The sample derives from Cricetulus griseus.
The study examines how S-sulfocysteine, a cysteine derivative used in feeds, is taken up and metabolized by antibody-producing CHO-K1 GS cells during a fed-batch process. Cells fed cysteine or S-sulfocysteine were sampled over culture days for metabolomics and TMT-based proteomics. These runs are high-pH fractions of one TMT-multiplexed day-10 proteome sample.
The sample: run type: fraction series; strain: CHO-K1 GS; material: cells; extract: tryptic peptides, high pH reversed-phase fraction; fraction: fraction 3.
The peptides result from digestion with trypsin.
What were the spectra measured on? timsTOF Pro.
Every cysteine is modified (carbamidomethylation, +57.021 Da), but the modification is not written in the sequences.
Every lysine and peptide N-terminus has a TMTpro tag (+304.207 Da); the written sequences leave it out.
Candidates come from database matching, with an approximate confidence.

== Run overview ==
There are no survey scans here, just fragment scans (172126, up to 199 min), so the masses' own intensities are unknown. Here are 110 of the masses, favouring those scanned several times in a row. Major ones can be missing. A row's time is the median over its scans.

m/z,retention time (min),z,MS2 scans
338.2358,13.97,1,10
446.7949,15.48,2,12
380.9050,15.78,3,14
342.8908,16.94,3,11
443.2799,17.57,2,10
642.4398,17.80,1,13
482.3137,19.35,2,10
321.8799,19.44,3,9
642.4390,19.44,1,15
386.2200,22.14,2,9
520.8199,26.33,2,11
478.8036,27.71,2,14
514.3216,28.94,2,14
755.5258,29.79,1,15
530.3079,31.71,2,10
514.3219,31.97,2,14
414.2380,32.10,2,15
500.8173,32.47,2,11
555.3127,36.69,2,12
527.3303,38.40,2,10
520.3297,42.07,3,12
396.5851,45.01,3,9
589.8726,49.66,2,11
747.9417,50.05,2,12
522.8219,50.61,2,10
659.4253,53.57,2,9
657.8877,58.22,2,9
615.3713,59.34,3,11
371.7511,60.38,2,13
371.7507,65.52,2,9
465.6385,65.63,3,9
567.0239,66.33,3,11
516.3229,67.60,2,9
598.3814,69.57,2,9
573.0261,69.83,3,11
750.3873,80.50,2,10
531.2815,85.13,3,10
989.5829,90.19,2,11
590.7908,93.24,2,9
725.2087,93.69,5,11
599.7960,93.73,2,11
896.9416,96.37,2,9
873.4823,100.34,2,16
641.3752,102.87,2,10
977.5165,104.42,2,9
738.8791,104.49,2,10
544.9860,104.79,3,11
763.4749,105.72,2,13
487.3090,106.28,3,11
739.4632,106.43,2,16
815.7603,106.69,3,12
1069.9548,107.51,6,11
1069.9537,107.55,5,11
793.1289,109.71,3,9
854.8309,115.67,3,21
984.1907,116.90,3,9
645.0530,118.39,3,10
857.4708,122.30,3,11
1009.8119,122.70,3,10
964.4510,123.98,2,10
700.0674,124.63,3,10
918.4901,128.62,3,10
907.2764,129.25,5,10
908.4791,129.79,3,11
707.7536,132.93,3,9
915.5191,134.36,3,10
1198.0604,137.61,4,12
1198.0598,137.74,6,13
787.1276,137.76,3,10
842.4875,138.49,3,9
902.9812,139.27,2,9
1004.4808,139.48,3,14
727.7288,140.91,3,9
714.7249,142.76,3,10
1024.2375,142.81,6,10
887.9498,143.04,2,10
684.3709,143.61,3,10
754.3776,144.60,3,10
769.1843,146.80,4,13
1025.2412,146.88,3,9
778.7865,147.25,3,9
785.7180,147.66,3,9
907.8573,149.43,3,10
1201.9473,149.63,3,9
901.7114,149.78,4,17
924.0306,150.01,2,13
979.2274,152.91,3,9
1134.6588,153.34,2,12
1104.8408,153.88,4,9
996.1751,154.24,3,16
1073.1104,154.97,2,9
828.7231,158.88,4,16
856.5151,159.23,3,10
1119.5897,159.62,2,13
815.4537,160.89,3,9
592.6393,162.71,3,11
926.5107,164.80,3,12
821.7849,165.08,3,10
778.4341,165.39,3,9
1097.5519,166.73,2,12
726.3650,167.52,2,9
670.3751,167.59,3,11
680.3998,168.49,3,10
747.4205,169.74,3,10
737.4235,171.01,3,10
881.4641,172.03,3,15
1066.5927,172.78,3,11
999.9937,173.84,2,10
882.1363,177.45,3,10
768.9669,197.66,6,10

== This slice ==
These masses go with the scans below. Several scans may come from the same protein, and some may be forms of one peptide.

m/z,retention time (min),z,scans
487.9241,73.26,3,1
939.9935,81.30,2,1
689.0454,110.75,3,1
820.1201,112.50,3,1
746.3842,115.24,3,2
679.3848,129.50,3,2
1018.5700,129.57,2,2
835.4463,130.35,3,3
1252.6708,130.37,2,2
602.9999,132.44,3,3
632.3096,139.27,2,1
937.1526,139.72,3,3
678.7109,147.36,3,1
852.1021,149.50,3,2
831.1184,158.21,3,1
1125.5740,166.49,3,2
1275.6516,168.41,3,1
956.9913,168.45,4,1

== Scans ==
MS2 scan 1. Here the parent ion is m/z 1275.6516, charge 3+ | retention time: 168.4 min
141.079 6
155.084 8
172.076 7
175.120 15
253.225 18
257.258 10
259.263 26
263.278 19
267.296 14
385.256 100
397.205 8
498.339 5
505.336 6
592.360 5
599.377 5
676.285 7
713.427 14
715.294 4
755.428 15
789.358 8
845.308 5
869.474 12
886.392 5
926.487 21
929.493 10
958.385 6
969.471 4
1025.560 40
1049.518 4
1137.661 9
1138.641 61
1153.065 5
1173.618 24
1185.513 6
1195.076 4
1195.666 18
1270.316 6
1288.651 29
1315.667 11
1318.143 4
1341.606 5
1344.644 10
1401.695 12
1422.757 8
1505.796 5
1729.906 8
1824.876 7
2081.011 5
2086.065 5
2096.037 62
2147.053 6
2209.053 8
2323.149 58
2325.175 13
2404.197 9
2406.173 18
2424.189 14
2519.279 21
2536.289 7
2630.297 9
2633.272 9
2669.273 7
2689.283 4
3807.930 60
Sequence: TVSYNGVLGPECGTENLNLTLDPFSENTIPLR - almost certain, 99%
Source protein: Protein-glutamine gamma-glutamyltransferase 2 (Tgm2, G3GXZ0)
Peak identities:
141.079 6 ?
155.084 8 ?
172.076 7 ?
175.120 15 y1
253.225 18 ?
257.258 10 ?
259.263 26 ?
263.278 19 ?
267.296 14 ?
385.256 100 y3
397.205 8 internal LGPE
498.339 5 y4
505.336 6 b2
592.360 5 b3
599.377 5 y5
676.285 7 ?
713.427 14 y6
715.294 4 ?
755.428 15 b4
789.358 8 ?
845.308 5 ?
869.474 12 b5
886.392 5 ?
926.487 21 b6
929.493 10 y8
958.385 6 ?
969.471 4 ?
1025.560 40 b7
1049.518 4 ?
1137.661 9 ?
1138.641 61 b8
1153.065 5 ?
1173.618 24 y10
1185.513 6 ?
1195.076 4 ?
1195.666 18 b9
1270.316 6 ?
1288.651 29 y11
1315.667 11 y23++
1318.143 4 ?
1341.606 5 ?
1344.644 10 ?
1401.695 12 ?
1422.757 8 ?
1505.796 5 ?
1729.906 8 y15
1824.876 7 ?
2081.011 5 ?
2086.065 5 y18
2096.037 62 b17
2147.053 6 ?
2209.053 8 ?
2323.149 58 b19
2325.175 13 ?
2404.197 9 y21
2406.173 18 b20-H2O
2424.189 14 b20
2519.279 21 b21-H2O
2536.289 7 ?
2630.297 9 y23
2633.272 9 ?
2669.273 7 y24-H2O
2689.283 4 ?
3807.930 60 ?

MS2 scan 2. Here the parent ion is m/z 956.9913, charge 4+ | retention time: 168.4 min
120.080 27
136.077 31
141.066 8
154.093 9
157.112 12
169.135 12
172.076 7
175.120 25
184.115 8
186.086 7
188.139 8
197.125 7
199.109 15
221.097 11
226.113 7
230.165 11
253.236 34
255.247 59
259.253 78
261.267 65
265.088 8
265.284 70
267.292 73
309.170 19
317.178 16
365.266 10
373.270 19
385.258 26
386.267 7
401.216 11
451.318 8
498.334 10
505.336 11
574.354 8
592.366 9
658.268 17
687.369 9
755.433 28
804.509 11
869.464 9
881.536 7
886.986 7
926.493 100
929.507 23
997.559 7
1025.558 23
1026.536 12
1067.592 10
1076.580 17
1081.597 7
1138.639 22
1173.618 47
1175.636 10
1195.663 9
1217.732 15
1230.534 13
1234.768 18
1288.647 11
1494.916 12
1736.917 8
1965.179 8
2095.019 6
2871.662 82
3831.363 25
Same neutral mass as scan 1, in a different charge state and at about the same time. Recurring here: scan 1's b8, b9, y1, y3, y4, y8, y10 and y11.
Sequence: TVSYNGVLGPECGTENLNLTLDPFSENTIPLR - highly likely, 90%
Source protein: Protein-glutamine gamma-glutamyltransferase 2 (Tgm2, G3GXZ0)
Peak identities:
120.080 27 Imm-F
136.077 31 Imm-Y
141.066 8 ?
154.093 9 ?
157.112 12 ?
169.135 12 ?
172.076 7 ?
175.120 25 y1
184.115 8 ?
186.086 7 ?
188.139 8 ?
197.125 7 ?
199.109 15 ?
221.097 11 ?
226.113 7 ?
230.165 11 ?
253.236 34 ?
255.247 59 ?
259.253 78 ?
261.267 65 ?
265.088 8 ?
265.284 70 ?
267.292 73 ?
309.170 19 ?
317.178 16 ?
365.266 10 ?
373.270 19 ?
385.258 26 y3
386.267 7 ?
401.216 11 ?
451.318 8 ?
498.334 10 y4
505.336 11 b2
574.354 8 b3-H2O
592.366 9 b3
658.268 17 ?
687.369 9 ?
755.433 28 b4
804.509 11 ?
869.464 9 b5
881.536 7 ?
886.986 7 ?
926.493 100 b6
929.507 23 y8
997.559 7 a7
1025.558 23 b7
1026.536 12 ?
1067.592 10 ?
1076.580 17 y9
1081.597 7 ?
1138.639 22 b8
1173.618 47 y10
1175.636 10 ?
1195.663 9 b9
1217.732 15 ?
1230.534 13 ?
1234.768 18 ?
1288.647 11 y11
1494.916 12 ?
1736.917 8 ?
1965.179 8 ?
2095.019 6 ?
2871.662 82 ?
3831.363 25 ?

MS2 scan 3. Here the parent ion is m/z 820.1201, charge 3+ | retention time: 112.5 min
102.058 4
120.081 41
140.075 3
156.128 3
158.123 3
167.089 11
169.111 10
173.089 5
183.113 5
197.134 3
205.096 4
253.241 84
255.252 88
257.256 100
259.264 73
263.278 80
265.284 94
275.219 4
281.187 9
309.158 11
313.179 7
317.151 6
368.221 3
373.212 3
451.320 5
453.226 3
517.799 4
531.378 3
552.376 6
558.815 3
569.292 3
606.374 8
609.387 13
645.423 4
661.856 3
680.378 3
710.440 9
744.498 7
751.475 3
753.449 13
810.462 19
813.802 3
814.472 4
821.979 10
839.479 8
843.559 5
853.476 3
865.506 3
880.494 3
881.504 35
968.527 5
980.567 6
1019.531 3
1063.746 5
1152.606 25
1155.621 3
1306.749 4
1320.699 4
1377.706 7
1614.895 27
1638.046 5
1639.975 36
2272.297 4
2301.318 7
Sequence: SLTFGAVTGPAPSEETGTK - almost certain, 99%
Source protein: Protein-glutamine gamma-glutamyltransferase 2 (Tgm2, G3GXZ0)
Peak identities:
102.058 4 ?
120.081 41 Imm-F
140.075 3 ?
156.128 3 ?
158.123 3 ?
167.089 11 ?
169.111 10 ?
173.089 5 ?
183.113 5 ?
197.134 3 ?
205.096 4 ?
253.241 84 ?
255.252 88 ?
257.256 100 ?
259.264 73 ?
263.278 80 ?
265.284 94 ?
275.219 4 ?
281.187 9 ?
309.158 11 ?
313.179 7 ?
317.151 6 ?
368.221 3 ?
373.212 3 ?
451.320 5 y1
453.226 3 ?
517.799 4 ?
531.378 3 ?
552.376 6 y2
558.815 3 ?
569.292 3 ?
606.374 8 b3
609.387 13 y3
645.423 4 ?
661.856 3 ?
680.378 3 ?
710.440 9 y4
744.498 7 ?
751.475 3 ?
753.449 13 b4
810.462 19 b5
813.802 3 ?
814.472 4 ?
821.979 10 ?
839.479 8 y5
843.559 5 ?
853.476 3 ?
865.506 3 ?
880.494 3 ?
881.504 35 b6
968.527 5 y6
980.567 6 b7
1019.531 3 ?
1063.746 5 ?
1152.606 25 y8
1155.621 3 ?
1306.749 4 b11
1320.699 4 y10
1377.706 7 y11
1614.895 27 ?
1638.046 5 ?
1639.975 36 ?
2272.297 4 ?
2301.318 7 ?

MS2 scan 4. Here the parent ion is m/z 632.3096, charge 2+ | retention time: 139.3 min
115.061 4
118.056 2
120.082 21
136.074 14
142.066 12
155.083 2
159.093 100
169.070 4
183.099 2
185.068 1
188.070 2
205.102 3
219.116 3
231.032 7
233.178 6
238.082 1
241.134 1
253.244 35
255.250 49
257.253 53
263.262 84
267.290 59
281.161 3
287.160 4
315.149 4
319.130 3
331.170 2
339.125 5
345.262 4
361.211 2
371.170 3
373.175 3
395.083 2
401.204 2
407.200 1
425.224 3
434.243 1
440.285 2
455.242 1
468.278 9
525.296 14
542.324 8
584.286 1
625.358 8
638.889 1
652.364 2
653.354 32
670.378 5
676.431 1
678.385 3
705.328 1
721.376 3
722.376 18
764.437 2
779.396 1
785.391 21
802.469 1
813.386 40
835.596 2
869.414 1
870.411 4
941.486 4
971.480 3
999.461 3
Sequence: YGQCWVF - highly likely, 85%
Source protein: Protein-glutamine gamma-glutamyltransferase 2 (Tgm2, G3GXZ0)
Peak identities:
115.061 4 ?
118.056 2 ?
120.082 21 Imm-F
136.074 14 Imm-Y
142.066 12 ?
155.083 2 ?
159.093 100 Imm-W
169.070 4 ?
183.099 2 ?
185.068 1 ?
188.070 2 ?
205.102 3 ?
219.116 3 ?
231.032 7 ?
233.178 6 ?
238.082 1 ?
241.134 1 ?
253.244 35 ?
255.250 49 ?
257.253 53 ?
263.262 84 ?
267.290 59 ?
281.161 3 ?
287.160 4 ?
315.149 4 ?
319.130 3 ?
331.170 2 ?
339.125 5 ?
345.262 4 ?
361.211 2 ?
371.170 3 ?
373.175 3 ?
395.083 2 ?
401.204 2 ?
407.200 1 ?
425.224 3 ?
434.243 1 ?
440.285 2 a1
455.242 1 ?
468.278 9 b1
525.296 14 b2
542.324 8 ?
584.286 1 ?
625.358 8 a3
638.889 1 ?
652.364 2 ?
653.354 32 b3
670.378 5 ?
676.431 1 ?
678.385 3 ?
705.328 1 ?
721.376 3 ?
722.376 18 ?
764.437 2 ?
779.396 1 ?
785.391 21 a4
802.469 1 ?
813.386 40 b4
835.596 2 ?
869.414 1 ?
870.411 4 ?
941.486 4 ?
971.480 3 ?
999.461 3 b5

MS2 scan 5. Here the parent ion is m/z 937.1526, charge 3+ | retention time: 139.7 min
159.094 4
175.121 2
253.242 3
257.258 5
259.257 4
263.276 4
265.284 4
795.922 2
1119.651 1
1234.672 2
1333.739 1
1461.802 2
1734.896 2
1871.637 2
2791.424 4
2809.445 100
Sequence: VRFPLSDDVQEGSWTASVLDQR - highly likely, 90%
Source protein: Protein-glutamine gamma-glutamyltransferase 2 (Tgm2, G3GXZ0)
Peak identities:
159.094 4 Imm-W
175.121 2 y1
253.242 3 ?
257.258 5 ?
259.257 4 ?
263.276 4 ?
265.284 4 ?
795.922 2 b11++
1119.651 1 b7
1234.672 2 b8
1333.739 1 b9
1461.802 2 b10
1734.896 2 b13
1871.637 2 ?
2791.424 4 ?
2809.445 100 p

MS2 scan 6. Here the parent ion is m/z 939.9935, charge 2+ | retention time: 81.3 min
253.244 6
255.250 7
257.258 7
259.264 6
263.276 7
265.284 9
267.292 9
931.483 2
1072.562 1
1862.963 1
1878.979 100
Sequence: QLCTPANAPVGQYR - about even, 60%
Source protein: Protein-glutamine gamma-glutamyltransferase 2 (Tgm2, G3GXZ0), if the peptide is right
Peak identities:
253.244 6 ?
255.250 7 ?
257.258 7 ?
259.264 6 ?
263.276 7 ?
265.284 9 ?
267.292 9 ?
931.483 2 p-NH3++
1072.562 1 y10
1862.963 1 ?
1878.979 100 p

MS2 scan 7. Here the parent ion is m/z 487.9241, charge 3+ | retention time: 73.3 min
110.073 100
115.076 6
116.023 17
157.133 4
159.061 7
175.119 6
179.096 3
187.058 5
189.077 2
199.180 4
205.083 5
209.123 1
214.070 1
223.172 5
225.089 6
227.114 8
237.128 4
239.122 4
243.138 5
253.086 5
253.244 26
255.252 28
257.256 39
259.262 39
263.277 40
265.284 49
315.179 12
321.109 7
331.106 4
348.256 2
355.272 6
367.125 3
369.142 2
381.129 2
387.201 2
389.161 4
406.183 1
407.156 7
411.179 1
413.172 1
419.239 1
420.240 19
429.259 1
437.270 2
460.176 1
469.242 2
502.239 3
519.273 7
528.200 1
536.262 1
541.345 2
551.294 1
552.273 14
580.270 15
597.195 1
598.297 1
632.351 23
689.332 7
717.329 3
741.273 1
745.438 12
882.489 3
Sequence: DCHLLLCAR - almost certain, 99%
Source protein: Protein-glutamine gamma-glutamyltransferase 2 (Tgm2, G3GXZ0)
Peak identities:
110.073 100 Imm-H
115.076 6 ?
116.023 17 ?
157.133 4 ?
159.061 7 ?
175.119 6 y1
179.096 3 ?
187.058 5 ?
189.077 2 ?
199.180 4 ?
205.083 5 ?
209.123 1 ?
214.070 1 ?
223.172 5 ?
225.089 6 ?
227.114 8 ?
237.128 4 ?
239.122 4 ?
243.138 5 ?
253.086 5 ?
253.244 26 ?
255.252 28 ?
257.256 39 ?
259.262 39 ?
263.277 40 ?
265.284 49 ?
315.179 12 ?
321.109 7 ?
331.106 4 ?
348.256 2 ?
355.272 6 ?
367.125 3 ?
369.142 2 ?
381.129 2 ?
387.201 2 ?
389.161 4 y3-NH3
406.183 1 y3
407.156 7 ?
411.179 1 internal CHL
413.172 1 ?
419.239 1 ?
420.240 19 b1
429.259 1 ?
437.270 2 ?
460.176 1 ?
469.242 2 ?
502.239 3 y4-NH3
519.273 7 y4
528.200 1 ?
536.262 1 ?
541.345 2 ?
551.294 1 ?
552.273 14 a2
580.270 15 b2
597.195 1 ?
598.297 1 ?
632.351 23 y5
689.332 7 a3
717.329 3 b3
741.273 1 ?
745.438 12 y6
882.489 3 y7

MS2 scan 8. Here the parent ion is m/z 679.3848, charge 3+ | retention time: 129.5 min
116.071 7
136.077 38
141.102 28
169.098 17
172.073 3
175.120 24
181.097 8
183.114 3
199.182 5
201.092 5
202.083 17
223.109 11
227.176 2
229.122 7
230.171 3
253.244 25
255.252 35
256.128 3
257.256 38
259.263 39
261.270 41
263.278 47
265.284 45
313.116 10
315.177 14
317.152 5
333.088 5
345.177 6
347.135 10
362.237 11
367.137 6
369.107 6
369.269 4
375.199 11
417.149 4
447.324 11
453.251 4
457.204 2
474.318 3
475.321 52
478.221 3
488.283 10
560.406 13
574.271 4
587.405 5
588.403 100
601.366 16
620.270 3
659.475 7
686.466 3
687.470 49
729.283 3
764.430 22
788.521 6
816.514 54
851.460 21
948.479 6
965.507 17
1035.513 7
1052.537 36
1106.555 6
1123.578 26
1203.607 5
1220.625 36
Sequence: GLLVEPASNSYLLAER - almost certain, 99%
Source protein: Protein-glutamine gamma-glutamyltransferase 2 (Tgm2, G3GXZ0)
Peak identities:
116.071 7 ?
136.077 38 Imm-Y
141.102 28 internal PA-CO
169.098 17 internal PA
172.073 3 ?
175.120 24 y1
181.097 8 ?
183.114 3 ?
199.182 5 internal LL-CO
201.092 5 ?
202.083 17 internal SN
223.109 11 ?
227.176 2 internal LL
229.122 7 ?
230.171 3 ?
253.244 25 ?
255.252 35 ?
256.128 3 internal PAS
257.256 38 ?
259.263 39 ?
261.270 41 ?
263.278 47 ?
265.284 45 ?
313.116 10 ?
315.177 14 ?
317.152 5 ?
333.088 5 ?
345.177 6 ?
347.135 10 ?
362.237 11 b1
367.137 6 ?
369.107 6 ?
369.269 4 ?
375.199 11 y3
417.149 4 ?
447.324 11 a2
453.251 4 ?
457.204 2 internal PASNS
474.318 3 ?
475.321 52 b2
478.221 3 ?
488.283 10 y4
560.406 13 a3
574.271 4 ?
587.405 5 ?
588.403 100 b3
601.366 16 y5
620.270 3 internal PASNSY
659.475 7 a4
686.466 3 ?
687.470 49 b4
729.283 3 ?
764.430 22 y6
788.521 6 a5
816.514 54 b5
851.460 21 y7
948.479 6 y8-NH3
965.507 17 y8
1035.513 7 y9-NH3
1052.537 36 y9
1106.555 6 y10-NH3
1123.578 26 y10
1203.607 5 y11-NH3
1220.625 36 y11

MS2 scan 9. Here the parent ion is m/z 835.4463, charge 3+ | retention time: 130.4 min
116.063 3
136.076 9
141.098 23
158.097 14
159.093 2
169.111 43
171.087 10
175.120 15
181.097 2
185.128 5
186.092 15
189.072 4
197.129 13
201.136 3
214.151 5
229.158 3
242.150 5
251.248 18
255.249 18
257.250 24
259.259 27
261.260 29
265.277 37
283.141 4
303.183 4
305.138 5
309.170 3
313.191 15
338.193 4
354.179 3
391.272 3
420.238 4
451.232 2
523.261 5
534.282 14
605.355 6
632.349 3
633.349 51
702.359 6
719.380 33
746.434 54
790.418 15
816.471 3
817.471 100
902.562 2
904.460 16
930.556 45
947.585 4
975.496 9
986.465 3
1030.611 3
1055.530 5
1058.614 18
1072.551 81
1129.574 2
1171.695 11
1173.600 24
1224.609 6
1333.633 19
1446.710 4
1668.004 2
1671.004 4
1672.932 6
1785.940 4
Sequence: DNVLALQLCTPANAPVGQYR - almost certain, 99%
Source protein: Protein-glutamine gamma-glutamyltransferase 2 (Tgm2, G3GXZ0)
Peak identities:
116.063 3 ?
136.076 9 Imm-Y
141.098 23 ?
158.097 14 ?
159.093 2 ?
169.111 43 ?
171.087 10 ?
175.120 15 y1
181.097 2 ?
185.128 5 internal LA
186.092 15 ?
189.072 4 ?
197.129 13 internal PV
201.136 3 ?
214.151 5 ?
229.158 3 ?
242.150 5 internal LQ
251.248 18 ?
255.249 18 ?
257.250 24 ?
259.259 27 ?
261.260 29 ?
265.277 37 ?
283.141 4 internal PAN
303.183 4 ?
305.138 5 ?
309.170 3 ?
313.191 15 ?
338.193 4 ?
354.179 3 internal PANA
391.272 3 ?
420.238 4 b1
451.232 2 internal PANAP
523.261 5 y4
534.282 14 b2
605.355 6 a3
632.349 3 ?
633.349 51 b3
702.359 6 y6-NH3
719.380 33 y6
746.434 54 b4
790.418 15 y7
816.471 3 ?
817.471 100 b5
902.562 2 a6
904.460 16 y8
930.556 45 b6
947.585 4 ?
975.496 9 y9
986.465 3 ?
1030.611 3 a7
1055.530 5 y10-NH3
1058.614 18 b7
1072.551 81 y10
1129.574 2 ?
1171.695 11 b8
1173.600 24 y11
1224.609 6 ?
1333.633 19 y12
1446.710 4 y13
1668.004 2 ?
1671.004 4 ?
1672.932 6 ?
1785.940 4 b14

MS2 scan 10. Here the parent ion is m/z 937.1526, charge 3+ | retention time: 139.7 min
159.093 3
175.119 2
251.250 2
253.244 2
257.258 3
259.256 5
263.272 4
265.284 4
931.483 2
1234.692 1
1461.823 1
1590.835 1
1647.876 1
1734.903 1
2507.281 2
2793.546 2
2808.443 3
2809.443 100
Same precursor as scan 5 and at about the same time. Shared peaks include that scan's b8, b10, b13 and y1.
Sequence: VRFPLSDDVQEGSWTASVLDQR - highly likely, 90%
Source protein: Protein-glutamine gamma-glutamyltransferase 2 (Tgm2, G3GXZ0)
Peak identities:
159.093 3 Imm-W
175.119 2 y1
251.250 2 ?
253.244 2 ?
257.258 3 ?
259.256 5 ?
263.272 4 ?
265.284 4 ?
931.483 2 p-NH3+++
1234.692 1 b8
1461.823 1 b10
1590.835 1 b11
1647.876 1 b12
1734.903 1 b13
2507.281 2 b20
2793.546 2 ?
2808.443 3 ?
2809.443 100 p

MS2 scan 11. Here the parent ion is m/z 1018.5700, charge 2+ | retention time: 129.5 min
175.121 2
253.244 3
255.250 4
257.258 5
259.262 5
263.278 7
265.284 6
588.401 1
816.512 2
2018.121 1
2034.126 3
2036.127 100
The same neutral mass as scan 8, in a different charge state and at about the same time. Recurring here: that scan's b3, b5 and y1.
Sequence: GLLVEPASNSYLLAER - about even, 60%
Source protein: Protein-glutamine gamma-glutamyltransferase 2 (Tgm2, G3GXZ0), if the peptide is right
Peak identities:
175.121 2 y1
253.244 3 ?
255.250 4 ?
257.258 5 ?
259.262 5 ?
263.278 7 ?
265.284 6 ?
588.401 1 b3
816.512 2 b5
2018.121 1 ?
2034.126 3 ?
2036.127 100 p

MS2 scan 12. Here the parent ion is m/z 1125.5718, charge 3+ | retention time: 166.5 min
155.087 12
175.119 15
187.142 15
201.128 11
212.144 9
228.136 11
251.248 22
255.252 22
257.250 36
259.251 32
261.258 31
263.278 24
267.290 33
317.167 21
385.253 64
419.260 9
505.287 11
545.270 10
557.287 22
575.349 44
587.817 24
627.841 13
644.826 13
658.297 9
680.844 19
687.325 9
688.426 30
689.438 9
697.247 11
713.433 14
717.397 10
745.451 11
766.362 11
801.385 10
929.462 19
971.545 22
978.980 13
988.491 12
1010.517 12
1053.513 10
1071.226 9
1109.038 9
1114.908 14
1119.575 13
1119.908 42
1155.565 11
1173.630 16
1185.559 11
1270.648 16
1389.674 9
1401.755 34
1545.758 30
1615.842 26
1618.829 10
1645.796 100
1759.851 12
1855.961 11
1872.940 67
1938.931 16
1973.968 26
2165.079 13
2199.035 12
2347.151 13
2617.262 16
Relative to scan 1, the neutral mass is about 450.24 Da lighter. Recurring here: that scan's y1, y3, y6 and y10. Moved by the same mass: scan 1's b17 to 1645.80 (b13 here), b19 to 1872.94 (b15 here), b20 to 1973.97 (b16 here).
Sequence: NGVLGPECGTENLNLTLDPFSENTIPLR - almost certain, 99%
Source protein: Protein-glutamine gamma-glutamyltransferase 2 (Tgm2, G3GXZ0)
Peak identities:
155.087 12 ?
175.119 15 y1
187.142 15 ?
201.128 11 ?
212.144 9 ?
228.136 11 ?
251.248 22 ?
255.252 22 ?
257.250 36 ?
259.251 32 ?
261.258 31 ?
263.278 24 ?
267.290 33 ?
317.167 21 ?
385.253 64 y3
419.260 9 b1
505.287 11 ?
545.270 10 ?
557.287 22 ?
575.349 44 b3
587.817 24 ?
627.841 13 ?
644.826 13 y11++
658.297 9 ?
680.844 19 ?
687.325 9 ?
688.426 30 b4
689.438 9 ?
697.247 11 ?
713.433 14 y6
717.397 10 ?
745.451 11 b5
766.362 11 ?
801.385 10 ?
929.462 19 ?
971.545 22 b7
978.980 13 ?
988.491 12 ?
1010.517 12 ?
1053.513 10 ?
1071.226 9 ?
1109.038 9 ?
1114.908 14 ?
1119.575 13 p-H2O+++
1119.908 42 p-NH3+++
1155.565 11 ?
1173.630 16 y10
1185.559 11 ?
1270.648 16 y11-H2O
1389.674 9 ?
1401.755 34 y12
1545.758 30 ?
1615.842 26 y14
1618.829 10 ?
1645.796 100 b13
1759.851 12 b14
1855.961 11 ?
1872.940 67 b15
1938.931 16 ?
1973.968 26 b16
2165.079 13 ?
2199.035 12 ?
2347.151 13 ?
2617.262 16 ?

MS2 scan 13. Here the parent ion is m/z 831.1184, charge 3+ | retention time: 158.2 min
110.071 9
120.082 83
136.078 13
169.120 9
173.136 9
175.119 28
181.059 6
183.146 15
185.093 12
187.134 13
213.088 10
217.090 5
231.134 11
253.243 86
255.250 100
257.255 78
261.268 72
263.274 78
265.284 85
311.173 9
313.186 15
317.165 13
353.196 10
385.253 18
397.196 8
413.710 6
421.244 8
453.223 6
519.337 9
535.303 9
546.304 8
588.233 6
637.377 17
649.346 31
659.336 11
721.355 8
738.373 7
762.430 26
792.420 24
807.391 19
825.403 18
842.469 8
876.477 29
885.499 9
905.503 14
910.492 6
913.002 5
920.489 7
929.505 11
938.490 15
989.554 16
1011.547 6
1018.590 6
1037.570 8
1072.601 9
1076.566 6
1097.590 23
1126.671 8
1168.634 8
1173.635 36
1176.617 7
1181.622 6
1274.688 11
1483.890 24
Compared with scan 12, the neutral mass is about 883.36 Da lighter. The peaks in common include that scan's y1, y3 and y10. Shifted by that mass: that scan's b13 to 762.43 (b4 here), b14 to 876.48 (b5 here).
Sequence: TENLNLTLDPFSENTIPLR - almost certain, 99%
Source protein: Protein-glutamine gamma-glutamyltransferase 2 (Tgm2, G3GXZ0)
Peak identities:
110.071 9 ?
120.082 83 Imm-F
136.078 13 ?
169.120 9 ?
173.136 9 ?
175.119 28 y1
181.059 6 ?
183.146 15 ?
185.093 12 ?
187.134 13 ?
213.088 10 ?
217.090 5 ?
231.134 11 ?
253.243 86 ?
255.250 100 ?
257.255 78 ?
261.268 72 ?
263.274 78 ?
265.284 85 ?
311.173 9 ?
313.186 15 ?
317.165 13 ?
353.196 10 ?
385.253 18 y3
397.196 8 ?
413.710 6 ?
421.244 8 ?
453.223 6 ?
519.337 9 ?
535.303 9 b2
546.304 8 ?
588.233 6 ?
637.377 17 ?
649.346 31 b3
659.336 11 ?
721.355 8 ?
738.373 7 ?
762.430 26 b4
792.420 24 ?
807.391 19 ?
825.403 18 ?
842.469 8 y7
876.477 29 b5
885.499 9 ?
905.503 14 ?
910.492 6 ?
913.002 5 y16-H2O++
920.489 7 ?
929.505 11 y8
938.490 15 ?
989.554 16 b6
1011.547 6 ?
1018.590 6 ?
1037.570 8 ?
1072.601 9 b7-H2O
1076.566 6 y9
1097.590 23 ?
1126.671 8 ?
1168.634 8 ?
1173.635 36 y10
1176.617 7 ?
1181.622 6 ?
1274.688 11 ?
1483.890 24 ?

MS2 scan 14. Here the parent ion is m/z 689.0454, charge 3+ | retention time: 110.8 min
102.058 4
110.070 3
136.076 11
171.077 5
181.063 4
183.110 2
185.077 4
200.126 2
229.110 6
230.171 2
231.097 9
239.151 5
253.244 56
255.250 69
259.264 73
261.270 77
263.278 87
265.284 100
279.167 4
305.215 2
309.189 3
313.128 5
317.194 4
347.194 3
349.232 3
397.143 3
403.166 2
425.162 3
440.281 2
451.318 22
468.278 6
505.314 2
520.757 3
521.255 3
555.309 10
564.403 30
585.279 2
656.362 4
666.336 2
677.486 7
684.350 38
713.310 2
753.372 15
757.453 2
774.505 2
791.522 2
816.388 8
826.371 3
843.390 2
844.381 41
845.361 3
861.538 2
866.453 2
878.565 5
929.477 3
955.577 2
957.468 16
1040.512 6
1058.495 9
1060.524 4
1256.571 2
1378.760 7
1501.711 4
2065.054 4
Sequence: YSECLTESNLIK - almost certain, 99%
Source protein: Protein-glutamine gamma-glutamyltransferase 2 (Tgm2, G3GXZ0)
Peak identities:
102.058 4 ?
110.070 3 ?
136.076 11 Imm-Y
171.077 5 ?
181.063 4 ?
183.110 2 ?
185.077 4 ?
200.126 2 ?
229.110 6 ?
230.171 2 ?
231.097 9 ?
239.151 5 ?
253.244 56 ?
255.250 69 ?
259.264 73 ?
261.270 77 ?
263.278 87 ?
265.284 100 ?
279.167 4 ?
305.215 2 whole tag
309.189 3 ?
313.128 5 ?
317.194 4 ?
347.194 3 ?
349.232 3 ?
397.143 3 ?
403.166 2 internal ECL
425.162 3 ?
440.281 2 a1
451.318 22 y1
468.278 6 b1
505.314 2 ?
520.757 3 ?
521.255 3 ?
555.309 10 b2
564.403 30 y2
585.279 2 ?
656.362 4 a3
666.336 2 b3-H2O
677.486 7 y3
684.350 38 b3
713.310 2 ?
753.372 15 ?
757.453 2 ?
774.505 2 y4-NH3
791.522 2 y4
816.388 8 a4
826.371 3 b4-H2O
843.390 2 ?
844.381 41 b4
845.361 3 ?
861.538 2 y5-NH3
866.453 2 ?
878.565 5 y5
929.477 3 ?
955.577 2 ?
957.468 16 b5
1040.512 6 b6-H2O
1058.495 9 ?
1060.524 4 ?
1256.571 2 b8-H2O
1378.760 7 ?
1501.711 4 b10
2065.054 4 ?

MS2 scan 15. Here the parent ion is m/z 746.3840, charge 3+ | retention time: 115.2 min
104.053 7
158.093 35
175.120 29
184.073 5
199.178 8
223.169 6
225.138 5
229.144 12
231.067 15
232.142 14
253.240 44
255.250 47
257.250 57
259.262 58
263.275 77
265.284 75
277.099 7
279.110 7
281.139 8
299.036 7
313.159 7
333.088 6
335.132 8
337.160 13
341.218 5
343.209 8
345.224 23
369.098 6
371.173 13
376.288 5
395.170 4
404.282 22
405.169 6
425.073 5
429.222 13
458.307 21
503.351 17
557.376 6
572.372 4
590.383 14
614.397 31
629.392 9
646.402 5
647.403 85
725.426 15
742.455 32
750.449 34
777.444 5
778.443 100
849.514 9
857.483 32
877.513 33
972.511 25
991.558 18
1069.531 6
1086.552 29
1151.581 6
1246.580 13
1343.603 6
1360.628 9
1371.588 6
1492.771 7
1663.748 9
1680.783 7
Sequence: VVSGMVNCNDDQGVLLGR - almost certain, 99%
Source protein: Protein-glutamine gamma-glutamyltransferase 2 (Tgm2, G3GXZ0)
Peak identities:
104.053 7 Imm-M
158.093 35 y1-NH3
175.120 29 y1
184.073 5 ?
199.178 8 ?
223.169 6 ?
225.138 5 ?
229.144 12 ?
231.067 15 ?
232.142 14 y2
253.240 44 ?
255.250 47 ?
257.250 57 ?
259.262 58 ?
263.275 77 ?
265.284 75 ?
277.099 7 ?
279.110 7 ?
281.139 8 ?
299.036 7 ?
313.159 7 ?
333.088 6 ?
335.132 8 ?
337.160 13 ?
341.218 5 ?
343.209 8 ?
345.224 23 y3
369.098 6 ?
371.173 13 ?
376.288 5 a1
395.170 4 ?
404.282 22 b1
405.169 6 ?
425.073 5 ?
429.222 13 ?
458.307 21 y4
503.351 17 b2
557.376 6 y5
572.372 4 b3-H2O
590.383 14 b3
614.397 31 y6
629.392 9 b4-H2O
646.402 5 ?
647.403 85 b4
725.426 15 y7-NH3
742.455 32 y7
750.449 34 a5
777.444 5 ?
778.443 100 b5
849.514 9 a6
857.483 32 y8
877.513 33 b6
972.511 25 y9
991.558 18 b7
1069.531 6 y10-NH3
1086.552 29 y10
1151.581 6 b8
1246.580 13 y11
1343.603 6 y12-NH3
1360.628 9 y12
1371.588 6 ?
1492.771 7 ?
1663.748 9 b13-NH3
1680.783 7 ?

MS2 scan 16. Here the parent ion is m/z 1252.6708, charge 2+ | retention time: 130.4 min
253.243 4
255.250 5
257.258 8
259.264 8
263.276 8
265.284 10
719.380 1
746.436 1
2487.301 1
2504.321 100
Sequence: DNVLALQLCTPANAPVGQYR - about even, 60%
Source protein: Protein-glutamine gamma-glutamyltransferase 2 (Tgm2, G3GXZ0), if the peptide is right
Peak identities:
253.243 4 ?
255.250 5 ?
257.258 8 ?
259.264 8 ?
263.276 8 ?
265.284 10 ?
719.380 1 y6
746.436 1 b4
2487.301 1 ?
2504.321 100 p

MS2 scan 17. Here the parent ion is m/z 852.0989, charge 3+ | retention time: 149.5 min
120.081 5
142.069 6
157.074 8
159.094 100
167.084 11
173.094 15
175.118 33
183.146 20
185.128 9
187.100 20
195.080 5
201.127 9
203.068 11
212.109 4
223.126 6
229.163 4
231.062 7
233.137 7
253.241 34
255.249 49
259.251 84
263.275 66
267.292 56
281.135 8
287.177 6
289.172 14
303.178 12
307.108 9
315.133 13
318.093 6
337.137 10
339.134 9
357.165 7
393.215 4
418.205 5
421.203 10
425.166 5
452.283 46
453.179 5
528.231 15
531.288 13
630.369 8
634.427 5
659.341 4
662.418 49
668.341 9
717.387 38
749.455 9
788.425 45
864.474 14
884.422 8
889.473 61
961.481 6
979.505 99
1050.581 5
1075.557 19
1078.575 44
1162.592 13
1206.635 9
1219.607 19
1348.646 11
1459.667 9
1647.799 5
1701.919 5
Relative to scan 5, the neutral mass is about 255.16 Da lighter. The peaks in common include scan 5's y1. Moved by the same mass: that scan's b7 to 864.47 (b5 here), b8 to 979.51 (b6 here), b9 to 1078.58 (b7 here), b10 to 1206.64 (b8 here).
Sequence: FPLSDDVQEGSWTASVLDQR - almost certain, 99%
Source protein: Protein-glutamine gamma-glutamyltransferase 2 (Tgm2, G3GXZ0)
Peak identities:
120.081 5 Imm-F
142.069 6 ?
157.074 8 ?
159.094 100 Imm-W
167.084 11 ?
173.094 15 internal TA
175.118 33 y1
183.146 20 ?
185.128 9 ?
187.100 20 ?
195.080 5 ?
201.127 9 ?
203.068 11 internal SD
212.109 4 ?
223.126 6 ?
229.163 4 ?
231.062 7 internal DD
233.137 7 ?
253.241 34 ?
255.249 49 ?
259.251 84 ?
263.275 66 ?
267.292 56 ?
281.135 8 ?
287.177 6 ?
289.172 14 ?
303.178 12 y2
307.108 9 ?
315.133 13 ?
318.093 6 internal SDD
337.137 10 ?
339.134 9 ?
357.165 7 ?
393.215 4 ?
418.205 5 y3
421.203 10 ?
425.166 5 ?
452.283 46 b1
453.179 5 ?
528.231 15 internal PLSDD
531.288 13 y4
630.369 8 ?
634.427 5 a3
659.341 4 ?
662.418 49 b3
668.341 9 ?
717.387 38 y6
749.455 9 b4
788.425 45 y7
864.474 14 b5
884.422 8 ?
889.473 61 y8
961.481 6 ?
979.505 99 b6
1050.581 5 a7
1075.557 19 y9
1078.575 44 b7
1162.592 13 y10
1206.635 9 b8
1219.607 19 y11
1348.646 11 y12
1459.667 9 y13-NH3
1647.799 5 b12-H2O
1701.919 5 ?

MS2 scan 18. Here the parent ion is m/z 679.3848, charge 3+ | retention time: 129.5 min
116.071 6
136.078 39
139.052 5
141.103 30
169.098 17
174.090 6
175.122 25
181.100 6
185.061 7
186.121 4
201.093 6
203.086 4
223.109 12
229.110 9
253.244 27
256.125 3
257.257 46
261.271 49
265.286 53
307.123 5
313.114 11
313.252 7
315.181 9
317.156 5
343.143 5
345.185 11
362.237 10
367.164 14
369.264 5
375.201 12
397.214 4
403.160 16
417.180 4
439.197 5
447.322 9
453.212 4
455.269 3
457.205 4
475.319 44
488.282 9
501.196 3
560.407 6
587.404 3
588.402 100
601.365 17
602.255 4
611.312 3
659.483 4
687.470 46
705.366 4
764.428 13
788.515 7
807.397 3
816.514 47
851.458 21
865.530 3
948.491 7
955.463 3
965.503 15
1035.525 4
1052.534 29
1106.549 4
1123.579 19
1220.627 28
Same precursor as scan 8 and at about the same time. Shared peaks include that scan's y4, y5, y6, y7, y8, y9, y10 and y11.
Sequence: GLLVEPASNSYLLAER - almost certain, 99%
Source protein: Protein-glutamine gamma-glutamyltransferase 2 (Tgm2, G3GXZ0)
Peak identities:
116.071 6 ?
136.078 39 Imm-Y
139.052 5 ?
141.103 30 internal PA-CO
169.098 17 internal PA
174.090 6 ?
175.122 25 ?
181.100 6 ?
185.061 7 ?
186.121 4 ?
201.093 6 ?
203.086 4 ?
223.109 12 ?
229.110 9 ?
253.244 27 ?
256.125 3 ?
257.257 46 ?
261.271 49 ?
265.286 53 ?
307.123 5 ?
313.114 11 ?
313.252 7 ?
315.181 9 ?
317.156 5 ?
343.143 5 ?
345.185 11 ?
362.237 10 b1
367.164 14 ?
369.264 5 ?
375.201 12 y3
397.214 4 ?
403.160 16 ?
417.180 4 ?
439.197 5 ?
447.322 9 a2
453.212 4 ?
455.269 3 ?
457.205 4 internal PASNS
475.319 44 b2
488.282 9 y4
501.196 3 ?
560.407 6 a3
587.404 3 ?
588.402 100 b3
601.365 17 y5
602.255 4 ?
611.312 3 ?
659.483 4 ?
687.470 46 b4
705.366 4 ?
764.428 13 y6
788.515 7 a5
807.397 3 ?
816.514 47 b5
851.458 21 y7
865.530 3 ?
948.491 7 ?
955.463 3 ?
965.503 15 y8
1035.525 4 ?
1052.534 29 y9
1106.549 4 y10-NH3
1123.579 19 y10
1220.627 28 y11

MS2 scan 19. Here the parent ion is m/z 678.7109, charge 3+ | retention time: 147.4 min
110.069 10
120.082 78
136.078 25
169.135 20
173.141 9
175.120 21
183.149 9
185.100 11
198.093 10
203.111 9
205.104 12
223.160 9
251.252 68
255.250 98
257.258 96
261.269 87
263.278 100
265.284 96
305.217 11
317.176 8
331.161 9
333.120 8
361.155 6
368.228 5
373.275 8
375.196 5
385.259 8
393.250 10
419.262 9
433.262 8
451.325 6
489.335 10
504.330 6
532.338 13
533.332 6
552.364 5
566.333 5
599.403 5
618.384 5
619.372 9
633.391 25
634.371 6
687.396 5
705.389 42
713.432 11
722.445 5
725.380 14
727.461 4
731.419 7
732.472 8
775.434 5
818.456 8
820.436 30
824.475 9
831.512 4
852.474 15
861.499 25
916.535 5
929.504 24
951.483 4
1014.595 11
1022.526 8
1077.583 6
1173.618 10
Relative to scan 13, the neutral mass is about 457.22 Da lighter. Recurring here: that scan's y1, y3, y8 and y10. Moved by the same mass: that scan's b5 to 419.26 (b1 here), b6 to 532.34 (b2 here).
Sequence: NLTLDPFSENTIPLR - almost certain, 99%
Source protein: Protein-glutamine gamma-glutamyltransferase 2 (Tgm2, G3GXZ0)
Peak identities:
110.069 10 ?
120.082 78 Imm-F
136.078 25 ?
169.135 20 ?
173.141 9 ?
175.120 21 y1
183.149 9 ?
185.100 11 ?
198.093 10 ?
203.111 9 ?
205.104 12 ?
223.160 9 ?
251.252 68 ?
255.250 98 ?
257.258 96 ?
261.269 87 ?
263.278 100 ?
265.284 96 ?
305.217 11 whole tag
317.176 8 ?
331.161 9 ?
333.120 8 ?
361.155 6 ?
368.228 5 y3-NH3
373.275 8 ?
375.196 5 ?
385.259 8 y3
393.250 10 ?
419.262 9 b1
433.262 8 ?
451.325 6 ?
489.335 10 ?
504.330 6 ?
532.338 13 b2
533.332 6 ?
552.364 5 ?
566.333 5 ?
599.403 5 ?
618.384 5 ?
619.372 9 ?
633.391 25 b3
634.371 6 ?
687.396 5 ?
705.389 42 ?
713.432 11 y6
722.445 5 ?
725.380 14 ?
727.461 4 ?
731.419 7 ?
732.472 8 ?
775.434 5 ?
818.456 8 ?
820.436 30 ?
824.475 9 y7-H2O
831.512 4 ?
852.474 15 ?
861.499 25 b5
916.535 5 ?
929.504 24 y8
951.483 4 ?
1014.595 11 ?
1022.526 8 ?
1077.583 6 ?
1173.618 10 y10

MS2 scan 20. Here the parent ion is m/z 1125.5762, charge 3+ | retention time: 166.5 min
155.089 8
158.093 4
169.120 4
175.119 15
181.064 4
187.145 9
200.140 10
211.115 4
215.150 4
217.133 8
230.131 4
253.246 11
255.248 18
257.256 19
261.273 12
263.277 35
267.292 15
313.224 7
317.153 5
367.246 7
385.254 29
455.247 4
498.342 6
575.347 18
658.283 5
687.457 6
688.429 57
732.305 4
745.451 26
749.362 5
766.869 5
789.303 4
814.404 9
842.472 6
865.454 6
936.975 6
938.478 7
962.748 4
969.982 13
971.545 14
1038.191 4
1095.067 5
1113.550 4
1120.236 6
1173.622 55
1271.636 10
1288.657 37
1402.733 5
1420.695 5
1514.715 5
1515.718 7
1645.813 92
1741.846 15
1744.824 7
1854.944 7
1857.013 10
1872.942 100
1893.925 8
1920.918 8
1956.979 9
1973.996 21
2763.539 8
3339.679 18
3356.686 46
The same precursor as scan 12 and at about the same time. The peaks in common include that scan's b5, b7, b13, b15, b16, y1, y3 and y10.
Sequence: NGVLGPECGTENLNLTLDPFSENTIPLR - highly likely, 90%
Source protein: Protein-glutamine gamma-glutamyltransferase 2 (Tgm2, G3GXZ0)
Peak identities:
155.089 8 ?
158.093 4 y1-NH3
169.120 4 ?
175.119 15 y1
181.064 4 ?
187.145 9 ?
200.140 10 ?
211.115 4 ?
215.150 4 ?
217.133 8 ?
230.131 4 ?
253.246 11 ?
255.248 18 ?
257.256 19 ?
261.273 12 ?
263.277 35 ?
267.292 15 ?
313.224 7 ?
317.153 5 ?
367.246 7 y3-H2O
385.254 29 y3
455.247 4 ?
498.342 6 y4
575.347 18 b3
658.283 5 ?
687.457 6 ?
688.429 57 b4
732.305 4 ?
745.451 26 b5
749.362 5 ?
766.869 5 ?
789.303 4 ?
814.404 9 ?
842.472 6 y7
865.454 6 y15++
936.975 6 ?
938.478 7 ?
962.748 4 ?
969.982 13 ?
971.545 14 b7
1038.191 4 ?
1095.067 5 ?
1113.550 4 ?
1120.236 6 ?
1173.622 55 y10
1271.636 10 b10-H2O
1288.657 37 y11
1402.733 5 ?
1420.695 5 ?
1514.715 5 b12-H2O
1515.718 7 b12-NH3
1645.813 92 b13
1741.846 15 b14-H2O
1744.824 7 ?
1854.944 7 b15-H2O
1857.013 10 ?
1872.942 100 b15
1893.925 8 ?
1920.918 8 ?
1956.979 9 b16-NH3
1973.996 21 b16
2763.539 8 ?
3339.679 18 ?
3356.686 46 ?

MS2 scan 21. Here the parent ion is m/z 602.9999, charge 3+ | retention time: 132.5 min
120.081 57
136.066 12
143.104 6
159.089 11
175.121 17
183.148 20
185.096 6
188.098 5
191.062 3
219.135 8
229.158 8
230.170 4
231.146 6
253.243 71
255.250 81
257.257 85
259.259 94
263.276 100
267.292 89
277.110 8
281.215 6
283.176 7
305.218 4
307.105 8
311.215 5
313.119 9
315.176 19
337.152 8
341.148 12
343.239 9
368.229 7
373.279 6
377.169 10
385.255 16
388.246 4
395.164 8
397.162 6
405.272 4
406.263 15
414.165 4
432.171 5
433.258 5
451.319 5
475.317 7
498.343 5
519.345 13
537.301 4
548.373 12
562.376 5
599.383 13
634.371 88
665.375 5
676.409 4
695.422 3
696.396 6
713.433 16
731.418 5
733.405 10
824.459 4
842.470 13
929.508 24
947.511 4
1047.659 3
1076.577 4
Compared with scan 19, the neutral mass is about 227.13 Da lighter. The peaks in common include that scan's y1, y3, y6 and y8. Moved by the same mass: that scan's b3 to 406.26 (b1 here), b5 to 634.37 (b3 here).
Sequence: TLDPFSENTIPLR - almost certain, 99%
Source protein: Protein-glutamine gamma-glutamyltransferase 2 (Tgm2, G3GXZ0)
Peak identities:
120.081 57 Imm-F
136.066 12 ?
143.104 6 ?
159.089 11 ?
175.121 17 y1
183.148 20 ?
185.096 6 ?
188.098 5 ?
191.062 3 ?
219.135 8 ?
229.158 8 ?
230.170 4 ?
231.146 6 ?
253.243 71 ?
255.250 81 ?
257.257 85 ?
259.259 94 ?
263.276 100 ?
267.292 89 ?
277.110 8 ?
281.215 6 ?
283.176 7 ?
305.218 4 ?
307.105 8 ?
311.215 5 ?
313.119 9 ?
315.176 19 ?
337.152 8 ?
341.148 12 ?
343.239 9 ?
368.229 7 y3-NH3
373.279 6 ?
377.169 10 ?
385.255 16 y3
388.246 4 ?
395.164 8 ?
397.162 6 ?
405.272 4 ?
406.263 15 b1
414.165 4 ?
432.171 5 internal SENT
433.258 5 ?
451.319 5 ?
475.317 7 ?
498.343 5 y4
519.345 13 b2
537.301 4 ?
548.373 12 ?
562.376 5 ?
599.383 13 y5
634.371 88 b3
665.375 5 ?
676.409 4 ?
695.422 3 y6-H2O
696.396 6 y6-NH3
713.433 16 y6
731.418 5 b4
733.405 10 ?
824.459 4 y7-H2O
842.470 13 y7
929.508 24 y8
947.511 4 b6-H2O
1047.659 3 ?
1076.577 4 y9

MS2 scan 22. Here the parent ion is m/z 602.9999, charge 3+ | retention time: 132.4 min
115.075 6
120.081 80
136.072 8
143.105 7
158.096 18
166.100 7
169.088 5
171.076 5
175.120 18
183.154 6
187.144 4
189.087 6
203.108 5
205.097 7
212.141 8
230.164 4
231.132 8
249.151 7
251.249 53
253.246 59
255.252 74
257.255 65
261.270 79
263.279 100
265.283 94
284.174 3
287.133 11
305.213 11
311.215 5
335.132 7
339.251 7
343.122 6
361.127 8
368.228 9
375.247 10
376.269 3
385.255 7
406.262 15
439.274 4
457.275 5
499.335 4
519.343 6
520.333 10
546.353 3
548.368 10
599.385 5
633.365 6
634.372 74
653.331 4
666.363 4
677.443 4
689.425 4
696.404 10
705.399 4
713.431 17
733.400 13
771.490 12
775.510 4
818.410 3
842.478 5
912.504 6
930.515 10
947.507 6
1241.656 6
Same precursor as scan 21 and at about the same time. The peaks in common include that scan's b1, b2, b3, y1, y3, y5, y6 and y7.
Sequence: TLDPFSENTIPLR - almost certain, 99%
Source protein: Protein-glutamine gamma-glutamyltransferase 2 (Tgm2, G3GXZ0)
Peak identities:
115.075 6 ?
120.081 80 Imm-F
136.072 8 ?
143.105 7 ?
158.096 18 ?
166.100 7 ?
169.088 5 ?
171.076 5 ?
175.120 18 y1
183.154 6 ?
187.144 4 ?
189.087 6 ?
203.108 5 ?
205.097 7 ?
212.141 8 ?
230.164 4 ?
231.132 8 ?
249.151 7 ?
251.249 53 ?
253.246 59 ?
255.252 74 ?
257.255 65 ?
261.270 79 ?
263.279 100 ?
265.283 94 ?
284.174 3 ?
287.133 11 ?
305.213 11 whole tag
311.215 5 ?
335.132 7 ?
339.251 7 ?
343.122 6 ?
361.127 8 ?
368.228 9 y3-NH3
375.247 10 ?
376.269 3 ?
385.255 7 y3
406.262 15 b1
439.274 4 ?
457.275 5 ?
499.335 4 ?
519.343 6 b2
520.333 10 ?
546.353 3 ?
548.368 10 ?
599.385 5 y5
633.365 6 ?
634.372 74 b3
653.331 4 ?
666.363 4 ?
677.443 4 ?
689.425 4 ?
696.404 10 y6-NH3
705.399 4 ?
713.431 17 y6
733.400 13 ?
771.490 12 ?
775.510 4 ?
818.410 3 ?
842.478 5 y7
912.504 6 ?
930.515 10 ?
947.507 6 b6-H2O
1241.656 6 ?

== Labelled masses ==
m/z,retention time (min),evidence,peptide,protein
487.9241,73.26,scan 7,DCHLLLCAR,Tgm2
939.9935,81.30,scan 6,QLCTPANAPVGQYR (uncertain),"Tgm2, if the peptide is right"
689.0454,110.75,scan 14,YSECLTESNLIK,Tgm2
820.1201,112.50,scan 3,SLTFGAVTGPAPSEETGTK,Tgm2
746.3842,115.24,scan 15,VVSGMVNCNDDQGVLLGR,Tgm2
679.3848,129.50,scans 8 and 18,GLLVEPASNSYLLAER,Tgm2
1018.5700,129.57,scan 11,GLLVEPASNSYLLAER (uncertain),"Tgm2, if the peptide is right"
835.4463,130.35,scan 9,DNVLALQLCTPANAPVGQYR,Tgm2
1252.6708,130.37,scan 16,DNVLALQLCTPANAPVGQYR (uncertain),"Tgm2, if the peptide is right"
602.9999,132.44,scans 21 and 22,TLDPFSENTIPLR,Tgm2
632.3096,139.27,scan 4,YGQCWVF,Tgm2
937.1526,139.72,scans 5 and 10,VRFPLSDDVQEGSWTASVLDQR,Tgm2
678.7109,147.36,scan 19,NLTLDPFSENTIPLR,Tgm2
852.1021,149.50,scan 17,FPLSDDVQEGSWTASVLDQR,Tgm2
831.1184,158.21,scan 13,TENLNLTLDPFSENTIPLR,Tgm2
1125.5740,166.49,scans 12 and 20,NGVLGPECGTENLNLTLDPFSENTIPLR,Tgm2
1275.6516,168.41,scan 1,TVSYNGVLGPECGTENLNLTLDPFSENTIPLR,Tgm2
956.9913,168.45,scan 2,TVSYNGVLGPECGTENLNLTLDPFSENTIPLR,Tgm2

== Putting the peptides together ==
- Scans 1, 2, 3, 4, 5, 7, 8, 9, 10, 12, 13, 14, 15, 17, 18, 19, 20, 21 and 22: 14 peptides of Protein-glutamine gamma-glutamyltransferase 2 (Tgm2, G3GXZ0). These scans cover residues 56-116, 223-240, 274-280, 504-544, 550-561 and 564-579 of its 686 residues. Scans 6, 11 and 16 may belong here too.